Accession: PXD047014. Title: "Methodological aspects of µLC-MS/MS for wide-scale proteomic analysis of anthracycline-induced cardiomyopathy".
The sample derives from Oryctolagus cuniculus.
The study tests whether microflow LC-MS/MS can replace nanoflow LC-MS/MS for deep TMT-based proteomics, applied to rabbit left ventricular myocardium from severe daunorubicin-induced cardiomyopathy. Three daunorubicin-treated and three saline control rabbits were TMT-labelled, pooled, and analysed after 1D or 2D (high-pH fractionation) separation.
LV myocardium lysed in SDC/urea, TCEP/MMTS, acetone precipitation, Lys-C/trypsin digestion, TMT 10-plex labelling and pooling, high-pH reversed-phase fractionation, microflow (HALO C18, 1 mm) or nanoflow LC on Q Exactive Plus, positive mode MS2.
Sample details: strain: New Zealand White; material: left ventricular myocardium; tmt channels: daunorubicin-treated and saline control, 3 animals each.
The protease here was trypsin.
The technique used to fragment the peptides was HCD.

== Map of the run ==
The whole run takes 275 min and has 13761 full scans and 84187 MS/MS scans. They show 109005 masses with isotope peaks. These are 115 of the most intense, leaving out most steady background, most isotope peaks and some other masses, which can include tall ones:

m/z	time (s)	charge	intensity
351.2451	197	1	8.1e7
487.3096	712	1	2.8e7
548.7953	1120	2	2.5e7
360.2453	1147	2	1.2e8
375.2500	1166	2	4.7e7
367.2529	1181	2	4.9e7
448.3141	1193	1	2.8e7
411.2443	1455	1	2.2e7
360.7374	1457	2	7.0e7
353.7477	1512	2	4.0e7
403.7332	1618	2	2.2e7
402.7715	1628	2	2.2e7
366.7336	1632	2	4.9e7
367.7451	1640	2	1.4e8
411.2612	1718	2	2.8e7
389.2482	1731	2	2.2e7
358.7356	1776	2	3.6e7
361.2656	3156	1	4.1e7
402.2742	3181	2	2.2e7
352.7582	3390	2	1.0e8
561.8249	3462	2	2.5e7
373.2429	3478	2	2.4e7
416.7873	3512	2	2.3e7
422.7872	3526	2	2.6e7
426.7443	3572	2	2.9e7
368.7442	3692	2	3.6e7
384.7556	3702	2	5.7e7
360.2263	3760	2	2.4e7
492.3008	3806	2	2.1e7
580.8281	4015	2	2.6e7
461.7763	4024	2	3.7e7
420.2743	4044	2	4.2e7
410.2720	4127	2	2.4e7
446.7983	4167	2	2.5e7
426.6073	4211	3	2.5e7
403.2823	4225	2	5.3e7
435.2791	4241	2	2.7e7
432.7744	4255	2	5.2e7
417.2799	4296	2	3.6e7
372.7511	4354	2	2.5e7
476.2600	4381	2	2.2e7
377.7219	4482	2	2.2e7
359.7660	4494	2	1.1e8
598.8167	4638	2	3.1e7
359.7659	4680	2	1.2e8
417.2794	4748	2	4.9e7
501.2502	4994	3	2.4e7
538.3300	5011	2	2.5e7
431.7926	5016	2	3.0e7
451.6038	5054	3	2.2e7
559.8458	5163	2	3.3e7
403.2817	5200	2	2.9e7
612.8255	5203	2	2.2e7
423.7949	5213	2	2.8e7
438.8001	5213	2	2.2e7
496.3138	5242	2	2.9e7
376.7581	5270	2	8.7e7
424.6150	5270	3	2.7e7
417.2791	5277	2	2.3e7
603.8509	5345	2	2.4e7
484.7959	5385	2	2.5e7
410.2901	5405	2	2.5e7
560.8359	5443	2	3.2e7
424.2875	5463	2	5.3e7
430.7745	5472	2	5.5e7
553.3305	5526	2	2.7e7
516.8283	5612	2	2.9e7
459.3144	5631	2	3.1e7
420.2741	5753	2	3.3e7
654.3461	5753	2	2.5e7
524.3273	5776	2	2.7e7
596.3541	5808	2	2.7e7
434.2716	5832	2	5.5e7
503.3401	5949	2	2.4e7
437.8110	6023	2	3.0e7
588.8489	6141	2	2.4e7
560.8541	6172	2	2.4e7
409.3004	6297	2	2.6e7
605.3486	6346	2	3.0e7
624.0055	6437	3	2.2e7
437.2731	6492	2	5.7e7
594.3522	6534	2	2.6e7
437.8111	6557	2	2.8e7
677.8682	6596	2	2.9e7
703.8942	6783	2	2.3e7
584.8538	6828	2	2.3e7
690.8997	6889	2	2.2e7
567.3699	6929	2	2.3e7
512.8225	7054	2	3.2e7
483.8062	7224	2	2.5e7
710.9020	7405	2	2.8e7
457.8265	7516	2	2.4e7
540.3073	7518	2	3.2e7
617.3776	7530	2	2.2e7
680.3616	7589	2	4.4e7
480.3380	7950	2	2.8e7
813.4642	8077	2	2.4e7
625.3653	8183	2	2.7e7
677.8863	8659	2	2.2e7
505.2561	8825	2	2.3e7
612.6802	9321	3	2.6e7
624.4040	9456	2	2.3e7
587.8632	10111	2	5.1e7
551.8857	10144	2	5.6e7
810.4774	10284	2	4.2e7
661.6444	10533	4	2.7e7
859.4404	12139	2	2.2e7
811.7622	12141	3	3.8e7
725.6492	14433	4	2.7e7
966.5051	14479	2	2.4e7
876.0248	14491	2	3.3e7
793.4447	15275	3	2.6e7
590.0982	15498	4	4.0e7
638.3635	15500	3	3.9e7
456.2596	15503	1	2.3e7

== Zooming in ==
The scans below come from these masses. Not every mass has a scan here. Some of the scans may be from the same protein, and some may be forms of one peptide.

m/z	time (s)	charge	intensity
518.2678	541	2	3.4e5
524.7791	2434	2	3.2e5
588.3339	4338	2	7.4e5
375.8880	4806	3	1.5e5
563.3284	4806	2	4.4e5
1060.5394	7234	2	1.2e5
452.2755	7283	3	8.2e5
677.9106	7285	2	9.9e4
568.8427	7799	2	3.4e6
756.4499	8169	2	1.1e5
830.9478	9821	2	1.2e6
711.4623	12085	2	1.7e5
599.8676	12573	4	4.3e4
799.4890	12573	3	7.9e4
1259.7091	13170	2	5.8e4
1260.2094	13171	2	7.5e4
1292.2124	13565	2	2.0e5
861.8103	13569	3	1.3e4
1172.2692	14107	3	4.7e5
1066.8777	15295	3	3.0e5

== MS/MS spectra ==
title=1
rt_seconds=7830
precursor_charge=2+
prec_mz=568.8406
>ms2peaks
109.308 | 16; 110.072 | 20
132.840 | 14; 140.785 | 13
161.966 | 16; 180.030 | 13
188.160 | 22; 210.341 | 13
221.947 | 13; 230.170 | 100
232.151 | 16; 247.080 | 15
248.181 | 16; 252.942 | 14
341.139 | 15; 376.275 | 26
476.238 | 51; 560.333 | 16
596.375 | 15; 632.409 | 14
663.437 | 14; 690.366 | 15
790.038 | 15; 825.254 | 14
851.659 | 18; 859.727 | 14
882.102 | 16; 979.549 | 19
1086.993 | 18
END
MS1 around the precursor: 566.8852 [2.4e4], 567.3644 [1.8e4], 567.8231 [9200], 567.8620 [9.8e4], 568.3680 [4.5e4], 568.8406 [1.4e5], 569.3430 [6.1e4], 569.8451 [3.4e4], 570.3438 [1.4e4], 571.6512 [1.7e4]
Proposed peptide: no reliable match

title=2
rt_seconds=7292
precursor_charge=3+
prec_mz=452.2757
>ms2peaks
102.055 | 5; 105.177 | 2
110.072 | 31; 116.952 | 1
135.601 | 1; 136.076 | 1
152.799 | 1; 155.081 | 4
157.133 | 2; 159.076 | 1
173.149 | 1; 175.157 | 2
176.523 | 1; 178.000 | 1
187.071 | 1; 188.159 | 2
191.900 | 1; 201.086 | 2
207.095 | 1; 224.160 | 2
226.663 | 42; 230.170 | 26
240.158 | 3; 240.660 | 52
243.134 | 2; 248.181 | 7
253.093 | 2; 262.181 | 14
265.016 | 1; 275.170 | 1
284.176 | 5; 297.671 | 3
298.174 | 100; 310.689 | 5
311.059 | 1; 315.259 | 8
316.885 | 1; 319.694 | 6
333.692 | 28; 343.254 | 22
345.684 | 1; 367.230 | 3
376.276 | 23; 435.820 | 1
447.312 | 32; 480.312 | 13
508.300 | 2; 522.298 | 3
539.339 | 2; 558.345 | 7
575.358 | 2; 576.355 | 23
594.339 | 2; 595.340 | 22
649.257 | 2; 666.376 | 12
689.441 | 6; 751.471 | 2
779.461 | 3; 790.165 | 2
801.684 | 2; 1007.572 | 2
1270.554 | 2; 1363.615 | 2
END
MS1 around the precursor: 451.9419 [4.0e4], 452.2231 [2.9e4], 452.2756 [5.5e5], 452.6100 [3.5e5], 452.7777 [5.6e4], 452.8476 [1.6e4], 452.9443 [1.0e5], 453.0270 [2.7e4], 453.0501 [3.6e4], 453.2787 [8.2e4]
Proposed peptide: (tmt)-LHDALEAK(tmt), near certain
Protein: Fumarate hydratase, mitochondrial (FH, G1TUE0)
Annotated peaks:
298.174	b3++
240.660	b2++
447.312	y2
110.072	imm H
333.692	b4++
230.170	whole tag
376.276	y1
576.355	y3
343.254	b1
595.340	b3
480.312	b2
666.376	b4
315.259	a1
558.345	y3-H2O
689.441	y4
102.055	imm E
779.461	b5
751.471	a5
224.160	y2++
243.134	int LE
253.093	int HD
201.086	int EA
187.071	int DA
159.076	int DA-CO

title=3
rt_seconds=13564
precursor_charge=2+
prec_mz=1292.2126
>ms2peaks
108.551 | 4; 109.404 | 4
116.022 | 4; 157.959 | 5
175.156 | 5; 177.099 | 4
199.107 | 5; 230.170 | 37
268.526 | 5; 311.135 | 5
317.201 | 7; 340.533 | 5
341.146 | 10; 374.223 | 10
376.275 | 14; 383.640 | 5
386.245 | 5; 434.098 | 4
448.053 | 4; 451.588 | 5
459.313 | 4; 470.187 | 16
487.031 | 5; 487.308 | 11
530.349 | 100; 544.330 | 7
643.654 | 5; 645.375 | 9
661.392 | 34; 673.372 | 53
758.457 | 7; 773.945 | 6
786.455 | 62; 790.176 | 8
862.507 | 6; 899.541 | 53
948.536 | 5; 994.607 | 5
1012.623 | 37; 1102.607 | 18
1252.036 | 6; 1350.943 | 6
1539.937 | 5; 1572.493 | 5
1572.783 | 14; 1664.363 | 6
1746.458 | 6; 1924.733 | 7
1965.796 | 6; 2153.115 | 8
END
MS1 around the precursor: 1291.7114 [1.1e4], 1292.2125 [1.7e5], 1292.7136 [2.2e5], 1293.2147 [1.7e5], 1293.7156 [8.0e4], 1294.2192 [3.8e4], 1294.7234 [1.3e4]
Proposed peptide: (tmt)-SGLGELILPENEPGSSIMPGK(tmt), near certain
Protein: Fumarate hydratase, mitochondrial (FH, G1TUE0)
Annotated peaks:
530.349	y3
786.455	b6
673.372	b5
899.541	b7
1012.623	b8
230.170	whole tag
661.392	y4
1102.607	y9
470.187	int PENE
376.275	y1
487.308	b3
374.223	b2
341.146	int PEN
645.375	a5
544.330	b4
317.201	b1
758.457	a6
948.536	y7
994.607	b8-H2O
459.313	a3

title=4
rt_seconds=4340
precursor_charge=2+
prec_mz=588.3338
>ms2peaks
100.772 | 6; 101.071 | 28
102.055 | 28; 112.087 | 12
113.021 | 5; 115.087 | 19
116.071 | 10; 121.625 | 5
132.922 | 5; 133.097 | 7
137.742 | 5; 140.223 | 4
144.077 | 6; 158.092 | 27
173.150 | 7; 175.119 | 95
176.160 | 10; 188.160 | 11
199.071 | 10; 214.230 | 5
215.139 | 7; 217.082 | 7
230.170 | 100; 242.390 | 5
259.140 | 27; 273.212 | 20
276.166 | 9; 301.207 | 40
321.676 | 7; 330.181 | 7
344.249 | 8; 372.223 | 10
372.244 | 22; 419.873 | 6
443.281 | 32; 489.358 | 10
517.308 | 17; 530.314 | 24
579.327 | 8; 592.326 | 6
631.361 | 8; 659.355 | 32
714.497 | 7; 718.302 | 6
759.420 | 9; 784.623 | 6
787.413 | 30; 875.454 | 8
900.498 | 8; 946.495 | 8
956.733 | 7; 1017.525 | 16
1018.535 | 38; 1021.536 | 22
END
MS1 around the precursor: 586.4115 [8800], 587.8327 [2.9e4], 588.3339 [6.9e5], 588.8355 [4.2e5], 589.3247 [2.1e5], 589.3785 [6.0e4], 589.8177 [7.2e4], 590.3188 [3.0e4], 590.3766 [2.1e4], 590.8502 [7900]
Proposed peptide: (tmt)-AAASEQLTR, near certain
Protein: Coiled-coil-helix-coiled-coil-helix domain containing 3 (CHCHD3, A0A5F9CZM2)
Annotated peaks:
230.170	whole tag
175.119	y1
301.207	b1
659.355	b5
443.281	b3
787.413	b6
101.071	imm Q
102.055	imm E
158.092	y1-NH3
259.140	y2-NH3
530.314	b4
372.244	b2
273.212	a1
517.308	y4
112.087	imm R-NH3
372.223	y3-NH3
199.071	int SE-H2O
759.420	a6
276.166	y2
900.498	b7
875.454	y8
631.361	a5
344.249	a2
579.327	parent-H2O++
217.082	int SE
215.139	int LT

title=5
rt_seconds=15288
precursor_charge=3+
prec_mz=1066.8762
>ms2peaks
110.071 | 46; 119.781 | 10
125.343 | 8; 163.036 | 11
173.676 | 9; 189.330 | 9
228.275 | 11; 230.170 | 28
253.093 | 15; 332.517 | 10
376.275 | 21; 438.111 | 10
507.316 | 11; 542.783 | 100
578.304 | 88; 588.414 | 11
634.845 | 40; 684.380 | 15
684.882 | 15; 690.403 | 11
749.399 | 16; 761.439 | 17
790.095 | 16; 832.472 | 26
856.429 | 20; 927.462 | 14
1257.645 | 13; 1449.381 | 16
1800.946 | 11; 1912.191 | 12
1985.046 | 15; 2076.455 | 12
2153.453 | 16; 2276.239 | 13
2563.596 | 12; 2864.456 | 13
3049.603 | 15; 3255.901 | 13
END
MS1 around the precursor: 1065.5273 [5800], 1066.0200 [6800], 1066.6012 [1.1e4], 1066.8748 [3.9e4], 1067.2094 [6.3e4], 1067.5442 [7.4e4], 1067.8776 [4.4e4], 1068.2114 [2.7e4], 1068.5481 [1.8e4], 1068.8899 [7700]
Proposed peptide: (tmt)-FEALAAHDALVELSGAMNTTAC(mmts)SLMK(tmt), very likely
Protein: Fumarate hydratase, mitochondrial (FH, G1TUE0)
Annotated peaks:
542.783	b8++
578.304	b9++
110.071	imm H
634.845	b10++
230.170	whole tag
832.472	b6
376.275	y1
856.429	y5
761.439	b5
684.882	b11++ iso1
684.380	b11++
253.093	int HD
927.462	y6
690.403	b4
507.316	y2

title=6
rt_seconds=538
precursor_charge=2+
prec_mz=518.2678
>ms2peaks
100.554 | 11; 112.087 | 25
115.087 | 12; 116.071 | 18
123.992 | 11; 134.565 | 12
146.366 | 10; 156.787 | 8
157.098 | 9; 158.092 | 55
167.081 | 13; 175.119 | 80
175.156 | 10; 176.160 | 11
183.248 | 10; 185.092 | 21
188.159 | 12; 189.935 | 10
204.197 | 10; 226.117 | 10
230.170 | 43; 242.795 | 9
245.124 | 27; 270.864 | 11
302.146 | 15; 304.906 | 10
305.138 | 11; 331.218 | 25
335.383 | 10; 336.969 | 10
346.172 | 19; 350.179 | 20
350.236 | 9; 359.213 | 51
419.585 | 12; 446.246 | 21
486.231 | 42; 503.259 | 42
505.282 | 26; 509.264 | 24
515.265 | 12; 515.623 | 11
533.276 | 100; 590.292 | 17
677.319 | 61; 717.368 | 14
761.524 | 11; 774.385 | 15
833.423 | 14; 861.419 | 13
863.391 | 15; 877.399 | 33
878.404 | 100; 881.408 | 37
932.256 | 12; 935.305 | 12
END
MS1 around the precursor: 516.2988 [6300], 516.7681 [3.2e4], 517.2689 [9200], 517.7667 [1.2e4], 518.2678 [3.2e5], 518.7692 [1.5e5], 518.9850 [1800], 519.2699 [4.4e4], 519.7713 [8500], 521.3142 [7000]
Proposed peptide: (tmt)-ESSPSGSR, near certain
Protein: Coiled-coil-helix-coiled-coil-helix domain containing 3 (CHCHD3, A0A5F9CZM2)
Annotated peaks:
533.276	b3
175.119	y1
677.319	y7
158.092	y1-NH3
359.213	b1
230.170	whole tag
486.231	y5-NH3
503.259	y5
245.124	y2-NH3
505.282	a3
331.218	a1
112.087	imm R-NH3
509.264	parent-H2O++
446.246	b2
185.092	int SP
590.292	y6
774.385	b6
302.146	y3-NH3
833.423	a7
717.368	b5
861.419	b7
167.081	int SP-H2O
515.265	b3-H2O
157.098	int SP-CO

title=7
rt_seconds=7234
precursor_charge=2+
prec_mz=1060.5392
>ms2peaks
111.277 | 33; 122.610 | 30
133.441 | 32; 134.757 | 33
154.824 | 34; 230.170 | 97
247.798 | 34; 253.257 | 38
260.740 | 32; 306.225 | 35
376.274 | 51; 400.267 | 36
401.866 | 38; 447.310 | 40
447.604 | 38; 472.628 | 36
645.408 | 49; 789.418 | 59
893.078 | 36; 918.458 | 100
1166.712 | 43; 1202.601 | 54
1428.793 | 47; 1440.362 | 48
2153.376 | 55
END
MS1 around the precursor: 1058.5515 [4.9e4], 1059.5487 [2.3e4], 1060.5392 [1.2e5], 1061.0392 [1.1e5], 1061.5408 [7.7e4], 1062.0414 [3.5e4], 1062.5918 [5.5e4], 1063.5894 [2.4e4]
Proposed peptide: (tmt)-TETVEEPAEEEEAAK(tmt), very likely
Protein: Endoplasmin (HSP90B1, O18750)
Annotated peaks:
918.458	b6
230.170	whole tag
789.418	b5
1202.601	y9
376.274	y1
447.310	y2

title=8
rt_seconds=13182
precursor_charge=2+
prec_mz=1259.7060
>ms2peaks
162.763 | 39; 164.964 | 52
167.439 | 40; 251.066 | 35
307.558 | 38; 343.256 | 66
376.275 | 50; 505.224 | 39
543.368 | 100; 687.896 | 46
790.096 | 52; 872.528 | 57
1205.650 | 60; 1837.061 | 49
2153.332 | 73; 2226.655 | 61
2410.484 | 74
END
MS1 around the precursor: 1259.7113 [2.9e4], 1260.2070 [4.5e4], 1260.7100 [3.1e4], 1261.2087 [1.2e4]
Proposed peptide: (tmt)-LISLTDEQALSGNEELTVK(tmt), very likely
Protein: Endoplasmin (HSP90B1, O18750)
Annotated peaks:
543.368	b3
343.256	b1
1205.650	y9
872.528	b6
376.275	y1

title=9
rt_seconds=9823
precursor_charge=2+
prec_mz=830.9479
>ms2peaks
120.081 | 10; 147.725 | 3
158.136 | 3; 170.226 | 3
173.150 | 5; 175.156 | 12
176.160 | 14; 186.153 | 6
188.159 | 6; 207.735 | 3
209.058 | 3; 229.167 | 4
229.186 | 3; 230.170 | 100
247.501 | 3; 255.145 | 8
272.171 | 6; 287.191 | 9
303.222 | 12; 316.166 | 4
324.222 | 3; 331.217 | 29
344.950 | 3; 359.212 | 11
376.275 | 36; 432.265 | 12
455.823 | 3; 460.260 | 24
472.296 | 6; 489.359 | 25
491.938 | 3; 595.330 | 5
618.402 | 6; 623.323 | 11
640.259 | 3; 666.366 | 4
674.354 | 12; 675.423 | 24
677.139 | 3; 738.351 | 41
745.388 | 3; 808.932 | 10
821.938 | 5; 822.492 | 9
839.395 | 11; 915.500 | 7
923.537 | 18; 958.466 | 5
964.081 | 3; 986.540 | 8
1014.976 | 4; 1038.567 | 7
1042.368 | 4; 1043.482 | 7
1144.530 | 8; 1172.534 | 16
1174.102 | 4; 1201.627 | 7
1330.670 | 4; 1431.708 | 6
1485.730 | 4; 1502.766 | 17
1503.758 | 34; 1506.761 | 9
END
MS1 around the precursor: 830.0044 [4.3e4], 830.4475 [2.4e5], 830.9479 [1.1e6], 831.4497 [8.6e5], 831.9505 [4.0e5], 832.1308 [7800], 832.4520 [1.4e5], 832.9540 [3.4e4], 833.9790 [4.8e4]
Proposed peptide: (tmt)-TEYDTFGELK(tmt), near certain
Protein: Fumarate hydratase, mitochondrial (FH, G1TUE0)
Annotated peaks:
230.170	whole tag
738.351	b4
376.275	y1
331.217	b1
489.359	y2
675.423	y4
460.260	b2
923.537	y6
1172.534	b8
303.222	a1
432.265	a2
839.395	b5
623.323	b3
120.081	imm F
822.492	y5
1144.530	a8
1043.482	b7
1201.627	y8
1038.567	y7
618.402	y3
595.330	a3
821.938	parent-H2O++
1330.670	y9

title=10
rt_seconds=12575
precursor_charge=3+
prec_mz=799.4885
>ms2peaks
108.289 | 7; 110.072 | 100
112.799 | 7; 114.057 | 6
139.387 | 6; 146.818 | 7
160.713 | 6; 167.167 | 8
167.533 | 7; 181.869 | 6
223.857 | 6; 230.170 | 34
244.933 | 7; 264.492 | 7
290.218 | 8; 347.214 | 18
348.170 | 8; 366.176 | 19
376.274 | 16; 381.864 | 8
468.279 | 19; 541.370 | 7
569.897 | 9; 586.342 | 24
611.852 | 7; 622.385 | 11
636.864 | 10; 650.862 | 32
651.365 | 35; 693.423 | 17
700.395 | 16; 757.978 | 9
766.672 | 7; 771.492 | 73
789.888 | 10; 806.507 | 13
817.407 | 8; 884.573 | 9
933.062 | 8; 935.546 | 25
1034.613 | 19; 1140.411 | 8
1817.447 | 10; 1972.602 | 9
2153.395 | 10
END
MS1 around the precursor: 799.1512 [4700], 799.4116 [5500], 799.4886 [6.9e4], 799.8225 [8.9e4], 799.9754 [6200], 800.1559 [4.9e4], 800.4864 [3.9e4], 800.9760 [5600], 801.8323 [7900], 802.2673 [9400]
Proposed peptide: (tmt)-HIAAAIEVHEVLLPGLQK(tmt), near certain
Protein: Fumarate hydratase, mitochondrial (FH, G1TUE0)
Annotated peaks:
110.072	imm H
771.492	y5
651.365	b10++ iso1
230.170	whole tag
650.862	b10++
935.546	b7
586.342	b9++
468.279	b7++
366.176	int EVH
1034.613	b8
347.214	b5++
693.423	b5
376.274	y1
700.395	b11++
806.507	b6
622.385	b4
884.573	y6

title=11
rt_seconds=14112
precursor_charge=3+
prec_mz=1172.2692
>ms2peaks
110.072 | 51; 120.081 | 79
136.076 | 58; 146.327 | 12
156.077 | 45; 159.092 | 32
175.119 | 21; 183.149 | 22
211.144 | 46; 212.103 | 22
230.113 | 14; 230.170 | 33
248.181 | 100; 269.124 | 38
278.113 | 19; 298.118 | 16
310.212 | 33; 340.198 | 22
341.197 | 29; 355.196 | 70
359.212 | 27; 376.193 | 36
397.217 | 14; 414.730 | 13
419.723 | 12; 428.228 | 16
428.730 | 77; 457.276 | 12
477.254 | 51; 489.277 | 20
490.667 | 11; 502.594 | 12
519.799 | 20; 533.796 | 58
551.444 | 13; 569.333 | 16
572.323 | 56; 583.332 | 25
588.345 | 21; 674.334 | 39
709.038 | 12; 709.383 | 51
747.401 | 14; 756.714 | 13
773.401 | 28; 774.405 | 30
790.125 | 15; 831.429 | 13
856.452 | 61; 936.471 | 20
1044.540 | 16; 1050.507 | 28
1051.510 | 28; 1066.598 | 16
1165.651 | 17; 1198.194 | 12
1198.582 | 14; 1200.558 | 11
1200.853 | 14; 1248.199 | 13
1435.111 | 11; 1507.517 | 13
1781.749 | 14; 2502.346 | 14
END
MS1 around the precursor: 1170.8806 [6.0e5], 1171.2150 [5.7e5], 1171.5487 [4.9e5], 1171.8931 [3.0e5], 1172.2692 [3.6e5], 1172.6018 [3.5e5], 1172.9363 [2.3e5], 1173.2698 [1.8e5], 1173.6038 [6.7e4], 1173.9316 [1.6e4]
Proposed peptide: (tmt)-LNDHFPLVIWQTGSGTQTNMNVNEVISNR isolated at M+1, very likely
Protein: Fumarate hydratase, mitochondrial (FH, G1TUE0)
Annotated peaks:
120.081	imm F
428.730	b5++
355.196	b4++
856.452	b5
533.796	b7++
572.323	b3
477.254	b6++
110.072	imm H
709.383	b4
211.144	int PL
376.193	y3
310.212	int PLV
230.170	whole tag
159.092	imm W
583.332	b8++
212.103	int QT-H2O
183.149	int PL-CO
588.345	y5
175.119	y1
936.471	b6-NH3
489.277	y4
1165.651	b8
1044.540	y9
1066.598	b7
428.228	int IWQ
230.113	int QT
831.429	y7
419.723	b5-H2O++

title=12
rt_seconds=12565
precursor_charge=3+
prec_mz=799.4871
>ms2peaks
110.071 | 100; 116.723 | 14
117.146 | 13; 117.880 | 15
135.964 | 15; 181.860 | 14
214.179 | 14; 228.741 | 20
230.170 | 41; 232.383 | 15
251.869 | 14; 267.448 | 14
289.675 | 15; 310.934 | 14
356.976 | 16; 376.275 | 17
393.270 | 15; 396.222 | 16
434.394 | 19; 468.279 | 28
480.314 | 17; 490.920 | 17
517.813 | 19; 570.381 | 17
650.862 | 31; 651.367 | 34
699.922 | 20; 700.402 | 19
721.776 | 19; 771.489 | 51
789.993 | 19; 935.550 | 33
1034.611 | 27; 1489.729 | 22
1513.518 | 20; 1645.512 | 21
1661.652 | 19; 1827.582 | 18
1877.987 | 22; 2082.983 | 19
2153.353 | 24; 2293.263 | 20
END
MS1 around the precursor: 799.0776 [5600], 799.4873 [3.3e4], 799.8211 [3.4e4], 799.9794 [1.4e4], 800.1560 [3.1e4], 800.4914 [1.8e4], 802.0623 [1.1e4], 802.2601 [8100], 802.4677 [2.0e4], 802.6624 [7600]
The same precursor as scan 10 and at about the same time. Shared peaks include scan 10's b7, b7++, b8, b10++, b11++, y1 and y5.
Proposed peptide: (tmt)-HIAAAIEVHEVLLPGLQK(tmt), very likely
Protein: Fumarate hydratase, mitochondrial (FH, G1TUE0)
Annotated peaks:
110.071	imm H
771.489	y5
230.170	whole tag
651.367	b10++ iso1
935.550	b7
650.862	b10++
468.279	b7++
1034.611	b8
517.813	b8++
700.402	b11++
480.314	b2
376.275	y1
396.222	int PGLQ

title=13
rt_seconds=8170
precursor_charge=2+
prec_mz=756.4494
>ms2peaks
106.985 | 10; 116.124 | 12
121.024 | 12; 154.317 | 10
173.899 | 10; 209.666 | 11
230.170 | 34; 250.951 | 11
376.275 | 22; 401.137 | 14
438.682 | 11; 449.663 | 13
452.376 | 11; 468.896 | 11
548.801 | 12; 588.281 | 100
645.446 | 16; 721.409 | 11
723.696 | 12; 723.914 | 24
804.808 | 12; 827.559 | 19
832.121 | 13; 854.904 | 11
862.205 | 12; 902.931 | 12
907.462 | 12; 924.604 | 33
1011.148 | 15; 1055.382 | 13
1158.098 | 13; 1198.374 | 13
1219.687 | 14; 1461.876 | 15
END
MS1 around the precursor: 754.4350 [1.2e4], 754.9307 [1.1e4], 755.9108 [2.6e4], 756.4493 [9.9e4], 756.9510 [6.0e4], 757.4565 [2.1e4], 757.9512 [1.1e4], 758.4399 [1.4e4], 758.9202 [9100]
Proposed peptide: (tmt)-ENDPPIAVAK(tmt), very likely
Protein: Protein disulfide-isomerase (PDIA4, G1SFV1)
Annotated peaks:
588.281	b3
230.170	whole tag
924.604	y7
376.275	y1
827.559	y6

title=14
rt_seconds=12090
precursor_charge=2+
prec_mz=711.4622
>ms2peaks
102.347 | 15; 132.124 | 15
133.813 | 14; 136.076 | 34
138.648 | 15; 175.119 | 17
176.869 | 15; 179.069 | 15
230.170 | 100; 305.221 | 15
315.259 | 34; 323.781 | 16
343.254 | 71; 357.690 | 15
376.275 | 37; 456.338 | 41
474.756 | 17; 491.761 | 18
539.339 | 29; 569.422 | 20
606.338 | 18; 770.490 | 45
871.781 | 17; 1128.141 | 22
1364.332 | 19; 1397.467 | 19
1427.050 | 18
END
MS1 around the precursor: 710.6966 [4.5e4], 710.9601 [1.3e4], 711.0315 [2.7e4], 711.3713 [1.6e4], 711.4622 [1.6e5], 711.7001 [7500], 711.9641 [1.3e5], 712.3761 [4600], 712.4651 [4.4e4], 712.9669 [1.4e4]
Proposed peptide: (tmt)-LIINSLYK(tmt), very likely
Protein: Endoplasmin (HSP90B1, O18750)
Annotated peaks:
230.170	whole tag
343.254	b1
770.490	b5
456.338	b2
376.275	y1
136.076	imm Y
315.259	a1
539.339	y2
569.422	b3

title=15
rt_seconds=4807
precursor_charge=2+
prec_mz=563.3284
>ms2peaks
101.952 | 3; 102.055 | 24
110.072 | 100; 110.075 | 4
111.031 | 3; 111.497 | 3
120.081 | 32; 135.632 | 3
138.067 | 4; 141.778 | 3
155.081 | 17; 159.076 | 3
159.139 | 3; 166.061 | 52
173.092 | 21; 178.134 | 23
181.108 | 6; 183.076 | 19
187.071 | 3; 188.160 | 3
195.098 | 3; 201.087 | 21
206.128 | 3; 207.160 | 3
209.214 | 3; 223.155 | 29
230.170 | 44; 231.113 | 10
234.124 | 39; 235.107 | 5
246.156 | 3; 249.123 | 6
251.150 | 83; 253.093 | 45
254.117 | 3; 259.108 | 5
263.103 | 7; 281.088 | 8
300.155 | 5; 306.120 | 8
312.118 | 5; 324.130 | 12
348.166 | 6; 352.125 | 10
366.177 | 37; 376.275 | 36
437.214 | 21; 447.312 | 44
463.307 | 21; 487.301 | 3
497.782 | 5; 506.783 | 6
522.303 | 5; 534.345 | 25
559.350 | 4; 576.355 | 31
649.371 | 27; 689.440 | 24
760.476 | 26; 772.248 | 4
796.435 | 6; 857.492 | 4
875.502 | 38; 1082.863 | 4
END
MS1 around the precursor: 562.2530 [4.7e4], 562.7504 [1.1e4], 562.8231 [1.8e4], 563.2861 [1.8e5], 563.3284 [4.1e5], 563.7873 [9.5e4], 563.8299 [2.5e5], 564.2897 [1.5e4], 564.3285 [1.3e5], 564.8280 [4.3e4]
Relative to scan 2, this peptide measures about 229.16 Da lighter. The peaks in common include scan 2's y1, y2, y3 and y4. Shifted by that mass: scan 2's b2 to 251.150, b3 to 366.177, b4 to 437.214.
Proposed peptide: LHDALEAK(tmt), near certain
Protein: Fumarate hydratase, mitochondrial (FH, G1TUE0)
Annotated peaks:
110.072	imm H
251.150	b2
253.093	int HD
447.312	y2
230.170	whole tag
875.502	y6
366.177	b3
376.275	y1
576.355	y3
223.155	a2
760.476	y5
102.055	imm E
689.440	y4
173.092	int EA-CO
201.087	int EA
437.214	b4
183.076	int EA-H2O
324.130	int HDA
348.166	b3-H2O
506.783	y7++
300.155	int DAL
497.782	y7-H2O++
857.492	y6-H2O
187.071	int DA
159.076	int DA-CO

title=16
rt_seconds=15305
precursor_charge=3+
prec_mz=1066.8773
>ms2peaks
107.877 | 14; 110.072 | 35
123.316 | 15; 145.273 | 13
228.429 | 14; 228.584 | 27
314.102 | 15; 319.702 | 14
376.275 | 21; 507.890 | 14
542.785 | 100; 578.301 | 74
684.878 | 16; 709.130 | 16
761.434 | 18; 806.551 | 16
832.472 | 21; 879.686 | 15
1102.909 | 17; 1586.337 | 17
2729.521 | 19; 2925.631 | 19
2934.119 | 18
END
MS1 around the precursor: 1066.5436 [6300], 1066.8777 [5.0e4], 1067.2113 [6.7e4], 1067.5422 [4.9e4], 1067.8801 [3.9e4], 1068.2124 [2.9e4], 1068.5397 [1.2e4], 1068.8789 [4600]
The same precursor as scan 5 and at about the same time. The peaks in common include scan 5's b5, b6, b8++, b9++ and y1.
Proposed peptide: (tmt)-FEALAAHDALVELSGAMNTTAC(mmts)SLMK(tmt), toss-up
Protein: Fumarate hydratase, mitochondrial (FH, G1TUE0), if the peptide is right
Annotated peaks:
542.785	b8++
578.301	b9++
110.072	imm H
832.472	b6
376.275	y1
761.434	b5

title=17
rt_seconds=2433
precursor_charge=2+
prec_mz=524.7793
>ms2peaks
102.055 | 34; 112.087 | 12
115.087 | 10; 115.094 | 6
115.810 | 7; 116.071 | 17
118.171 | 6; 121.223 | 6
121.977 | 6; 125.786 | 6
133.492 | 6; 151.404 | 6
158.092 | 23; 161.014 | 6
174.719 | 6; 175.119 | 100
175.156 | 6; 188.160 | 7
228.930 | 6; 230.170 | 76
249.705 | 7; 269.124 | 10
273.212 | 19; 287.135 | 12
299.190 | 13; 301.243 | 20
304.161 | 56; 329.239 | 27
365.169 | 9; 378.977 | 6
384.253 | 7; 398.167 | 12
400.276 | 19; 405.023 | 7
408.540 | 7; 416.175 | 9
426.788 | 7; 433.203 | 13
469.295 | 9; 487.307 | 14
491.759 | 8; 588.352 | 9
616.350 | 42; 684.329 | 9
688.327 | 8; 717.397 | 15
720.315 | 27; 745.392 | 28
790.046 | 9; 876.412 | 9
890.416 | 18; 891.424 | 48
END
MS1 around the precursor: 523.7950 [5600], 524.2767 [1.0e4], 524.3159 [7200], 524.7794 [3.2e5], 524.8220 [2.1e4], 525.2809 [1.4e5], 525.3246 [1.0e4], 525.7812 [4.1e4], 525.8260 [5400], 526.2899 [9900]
Proposed peptide: (tmt)-VASEEER, very likely
Protein: Coiled-coil-helix-coiled-coil-helix domain containing 3 (CHCHD3, A0A5F9CZM2)
Annotated peaks:
175.119	y1
230.170	whole tag
304.161	y2
616.350	b4
102.055	imm E
745.392	b5
720.315	y6
329.239	b1
158.092	y1-NH3
301.243	a1
400.276	b2
717.397	a5
487.307	b3
433.203	y3
112.087	imm R-NH3
287.135	y2-NH3
469.295	b3-H2O
588.352	a4
416.175	y3-NH3

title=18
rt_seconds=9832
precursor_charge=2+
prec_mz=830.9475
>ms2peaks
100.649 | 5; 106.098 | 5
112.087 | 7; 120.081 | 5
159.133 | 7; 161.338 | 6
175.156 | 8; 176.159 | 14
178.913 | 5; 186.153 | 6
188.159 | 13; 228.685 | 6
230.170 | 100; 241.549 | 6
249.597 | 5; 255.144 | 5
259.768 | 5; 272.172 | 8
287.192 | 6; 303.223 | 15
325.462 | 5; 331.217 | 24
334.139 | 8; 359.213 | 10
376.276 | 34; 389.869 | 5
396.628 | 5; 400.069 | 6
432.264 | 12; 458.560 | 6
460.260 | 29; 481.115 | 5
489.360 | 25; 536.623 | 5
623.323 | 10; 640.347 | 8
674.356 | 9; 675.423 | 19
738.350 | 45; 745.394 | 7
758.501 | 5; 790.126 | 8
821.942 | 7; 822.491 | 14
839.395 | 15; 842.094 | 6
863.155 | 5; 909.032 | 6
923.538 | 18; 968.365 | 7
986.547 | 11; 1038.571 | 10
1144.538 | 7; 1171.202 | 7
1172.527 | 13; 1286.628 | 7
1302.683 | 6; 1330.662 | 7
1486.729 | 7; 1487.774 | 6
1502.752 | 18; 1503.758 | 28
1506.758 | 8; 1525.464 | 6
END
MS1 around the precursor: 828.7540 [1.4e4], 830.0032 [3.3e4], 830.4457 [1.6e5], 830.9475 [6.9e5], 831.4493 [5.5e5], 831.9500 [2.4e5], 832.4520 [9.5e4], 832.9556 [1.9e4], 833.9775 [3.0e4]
The same precursor as scan 9 and at about the same time. Shared peaks include scan 9's b8, y1, y2, y4, y5, y6, y7 and y9.
Proposed peptide: (tmt)-TEYDTFGELK(tmt), near certain
Protein: Fumarate hydratase, mitochondrial (FH, G1TUE0)
Annotated peaks:
230.170	whole tag
738.350	b4
376.276	y1
460.260	b2
489.360	y2
331.217	b1
675.423	y4
923.538	y6
303.223	a1
839.395	b5
822.491	y5
1172.527	b8
432.264	a2
1038.571	y7
623.323	b3
334.139	int FGE
1144.538	a8
821.942	parent-H2O++
1330.662	y9
120.081	imm F

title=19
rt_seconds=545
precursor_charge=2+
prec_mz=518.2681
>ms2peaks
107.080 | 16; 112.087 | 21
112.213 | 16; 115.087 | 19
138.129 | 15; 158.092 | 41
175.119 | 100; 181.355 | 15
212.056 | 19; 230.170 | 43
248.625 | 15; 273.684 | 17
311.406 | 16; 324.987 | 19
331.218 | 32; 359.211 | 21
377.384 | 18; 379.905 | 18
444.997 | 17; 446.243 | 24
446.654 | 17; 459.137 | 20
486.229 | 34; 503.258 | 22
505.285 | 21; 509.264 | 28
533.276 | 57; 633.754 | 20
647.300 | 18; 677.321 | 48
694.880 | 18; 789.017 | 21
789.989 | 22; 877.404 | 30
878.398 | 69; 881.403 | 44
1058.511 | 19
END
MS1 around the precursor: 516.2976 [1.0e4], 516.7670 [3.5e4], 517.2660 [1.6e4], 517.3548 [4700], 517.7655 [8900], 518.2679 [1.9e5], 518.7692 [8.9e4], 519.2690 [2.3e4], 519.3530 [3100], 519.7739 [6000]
The same precursor as scan 6 and at about the same time. Recurring here: that scan's b1, b2, b3, y1, y5 and y7.
Proposed peptide: (tmt)-ESSPSGSR, very likely
Protein: Coiled-coil-helix-coiled-coil-helix domain containing 3 (CHCHD3, A0A5F9CZM2)
Annotated peaks:
175.119	y1
533.276	b3
677.321	y7
230.170	whole tag
158.092	y1-NH3
486.229	y5-NH3
331.218	a1
509.264	parent-H2O++
446.243	b2
503.258	y5
112.087	imm R-NH3
505.285	a3
359.211	b1

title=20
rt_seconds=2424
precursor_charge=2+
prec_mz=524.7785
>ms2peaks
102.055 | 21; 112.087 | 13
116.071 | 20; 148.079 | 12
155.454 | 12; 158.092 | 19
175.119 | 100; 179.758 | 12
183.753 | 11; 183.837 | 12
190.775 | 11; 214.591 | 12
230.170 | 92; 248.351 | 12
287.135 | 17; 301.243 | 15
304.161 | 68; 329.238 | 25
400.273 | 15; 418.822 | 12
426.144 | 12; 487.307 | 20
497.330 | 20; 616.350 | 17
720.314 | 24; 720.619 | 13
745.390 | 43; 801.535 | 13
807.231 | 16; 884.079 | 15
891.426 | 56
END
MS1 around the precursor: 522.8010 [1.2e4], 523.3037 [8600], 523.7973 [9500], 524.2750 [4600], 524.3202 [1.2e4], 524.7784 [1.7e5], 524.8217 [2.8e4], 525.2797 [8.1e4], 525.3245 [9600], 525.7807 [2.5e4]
Same precursor as scan 17 and at about the same time. Recurring here: that scan's b1, b2, b3, b4, b5, y1, y2 and y6.
Proposed peptide: (tmt)-VASEEER, very likely
Protein: Coiled-coil-helix-coiled-coil-helix domain containing 3 (CHCHD3, A0A5F9CZM2)
Annotated peaks:
175.119	y1
230.170	whole tag
304.161	y2
745.390	b5
329.238	b1
720.314	y6
102.055	imm E
487.307	b3
158.092	y1-NH3
287.135	y2-NH3
616.350	b4
301.243	a1
400.273	b2
112.087	imm R-NH3

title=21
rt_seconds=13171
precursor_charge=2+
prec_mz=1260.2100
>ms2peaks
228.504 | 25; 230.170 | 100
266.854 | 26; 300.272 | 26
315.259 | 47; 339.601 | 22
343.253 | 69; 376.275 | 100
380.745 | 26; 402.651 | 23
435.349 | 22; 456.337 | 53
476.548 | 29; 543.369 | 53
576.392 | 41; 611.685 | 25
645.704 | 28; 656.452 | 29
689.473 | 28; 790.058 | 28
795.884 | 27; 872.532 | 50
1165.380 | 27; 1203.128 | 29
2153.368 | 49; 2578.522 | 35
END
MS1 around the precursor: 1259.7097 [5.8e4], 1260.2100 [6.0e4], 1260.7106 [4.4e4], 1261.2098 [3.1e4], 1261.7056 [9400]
Proposed peptide: (tmt)-LISLTDEQALSGNEELTVK(tmt) isolated at M+1, very likely
Protein: Endoplasmin (HSP90B1, O18750)
Annotated peaks:
230.170	whole tag
376.275	y1
343.253	b1
456.337	b2
543.369	b3
872.532	b6
315.259	a1
576.392	y3
656.452	b4
689.473	y4

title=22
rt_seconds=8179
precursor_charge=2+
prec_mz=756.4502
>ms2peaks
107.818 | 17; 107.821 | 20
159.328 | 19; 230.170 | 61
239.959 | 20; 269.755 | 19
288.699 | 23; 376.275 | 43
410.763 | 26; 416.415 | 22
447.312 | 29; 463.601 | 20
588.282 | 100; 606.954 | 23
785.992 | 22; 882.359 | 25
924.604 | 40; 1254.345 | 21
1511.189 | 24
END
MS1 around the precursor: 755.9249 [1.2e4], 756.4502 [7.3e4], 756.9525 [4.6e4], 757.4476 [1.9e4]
Same precursor as scan 13 and at about the same time. The peaks in common include scan 13's b3, y1 and y7.
Proposed peptide: (tmt)-ENDPPIAVAK(tmt), very likely
Protein: Protein disulfide-isomerase (PDIA4, G1SFV1)
Annotated peaks:
588.282	b3
230.170	whole tag
376.275	y1
924.604	y7
447.312	y2

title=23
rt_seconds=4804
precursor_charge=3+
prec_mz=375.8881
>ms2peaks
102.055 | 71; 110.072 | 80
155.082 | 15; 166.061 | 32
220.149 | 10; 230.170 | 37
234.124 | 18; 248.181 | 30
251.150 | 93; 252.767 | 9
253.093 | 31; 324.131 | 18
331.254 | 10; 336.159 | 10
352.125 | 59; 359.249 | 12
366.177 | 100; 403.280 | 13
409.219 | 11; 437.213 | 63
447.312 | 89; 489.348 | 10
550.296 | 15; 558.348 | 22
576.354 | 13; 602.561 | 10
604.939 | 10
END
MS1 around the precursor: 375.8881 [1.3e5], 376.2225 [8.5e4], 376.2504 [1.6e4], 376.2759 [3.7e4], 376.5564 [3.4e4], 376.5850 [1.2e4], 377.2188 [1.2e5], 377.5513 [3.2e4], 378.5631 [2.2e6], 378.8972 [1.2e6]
The same neutral mass as scan 15, in a different charge state and at about the same time. The peaks in common include scan 15's b2, b3, b4, y2 and y3.
Proposed peptide: LHDALEAK(tmt), near certain
Protein: Fumarate hydratase, mitochondrial (FH, G1TUE0)
Annotated peaks:
366.177	b3
251.150	b2
447.312	y2
110.072	imm H
102.055	imm E
437.213	b4
230.170	whole tag
253.093	int HD
558.348	y3-H2O
324.131	int HDA
550.296	b5
576.354	y3
359.249	y1-NH3
409.219	a4

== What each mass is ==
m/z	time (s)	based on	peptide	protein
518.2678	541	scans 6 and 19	(tmt)-ESSPSGSR	CHCHD3
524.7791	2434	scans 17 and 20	(tmt)-VASEEER	CHCHD3
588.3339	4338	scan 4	(tmt)-AAASEQLTR	CHCHD3
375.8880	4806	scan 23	LHDALEAK(tmt)	Fumarate hydratase, mitochondrial (G1TUE0)
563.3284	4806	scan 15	LHDALEAK(tmt)	Fumarate hydratase, mitochondrial (G1TUE0)
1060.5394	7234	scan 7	(tmt)-TETVEEPAEEEEAAK(tmt)	HSP90B1
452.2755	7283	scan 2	(tmt)-LHDALEAK(tmt)	Fumarate hydratase, mitochondrial (G1TUE0)
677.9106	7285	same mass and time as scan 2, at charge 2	(tmt)-LHDALEAK(tmt)	Fumarate hydratase, mitochondrial (G1TUE0)
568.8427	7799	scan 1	no label	-
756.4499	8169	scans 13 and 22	(tmt)-ENDPPIAVAK(tmt)	PDIA4
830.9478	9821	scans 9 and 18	(tmt)-TEYDTFGELK(tmt)	Fumarate hydratase, mitochondrial (G1TUE0)
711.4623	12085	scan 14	(tmt)-LIINSLYK(tmt)	HSP90B1
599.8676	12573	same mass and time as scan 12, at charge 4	(tmt)-HIAAAIEVHEVLLPGLQK(tmt)	Fumarate hydratase, mitochondrial (G1TUE0)
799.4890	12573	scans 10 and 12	(tmt)-HIAAAIEVHEVLLPGLQK(tmt)	Fumarate hydratase, mitochondrial (G1TUE0)
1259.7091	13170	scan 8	(tmt)-LISLTDEQALSGNEELTVK(tmt)	HSP90B1
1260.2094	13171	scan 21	(tmt)-LISLTDEQALSGNEELTVK(tmt) isolated at M+1	HSP90B1
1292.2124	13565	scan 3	(tmt)-SGLGELILPENEPGSSIMPGK(tmt)	Fumarate hydratase, mitochondrial (G1TUE0)
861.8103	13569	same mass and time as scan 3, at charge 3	(tmt)-SGLGELILPENEPGSSIMPGK(tmt)	Fumarate hydratase, mitochondrial (G1TUE0)
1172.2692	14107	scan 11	(tmt)-LNDHFPLVIWQTGSGTQTNMNVNEVISNR isolated at M+1	Fumarate hydratase, mitochondrial (G1TUE0)
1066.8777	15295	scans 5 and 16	(tmt)-FEALAAHDALVELSGAMNTTAC(mmts)SLMK(tmt)	Fumarate hydratase, mitochondrial (G1TUE0)

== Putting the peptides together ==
- Scans 2, 3, 5, 9, 10, 11, 12, 15, 18 and 23: 6 peptides of Fumarate hydratase, mitochondrial (FH, G1TUE0). These scans cover residues 50-59, 130-158, 194-219, 310-335 and 349-369 of its 508 residues. Scan 16 may belong here too.
- Scans 4, 6, 17, 19 and 20: 3 peptides of Coiled-coil-helix-coiled-coil-helix domain containing 3 (CHCHD3, A0A5F9CZM2). These scans cover residues 38-45, 96-104 and 111-117 of its 351 residues.
- Scans 7, 8, 14 and 21: 3 peptides of Endoplasmin (HSP90B1, O18750). These scans cover residues 88-95, 117-135 and 286-300 of its 802 residues.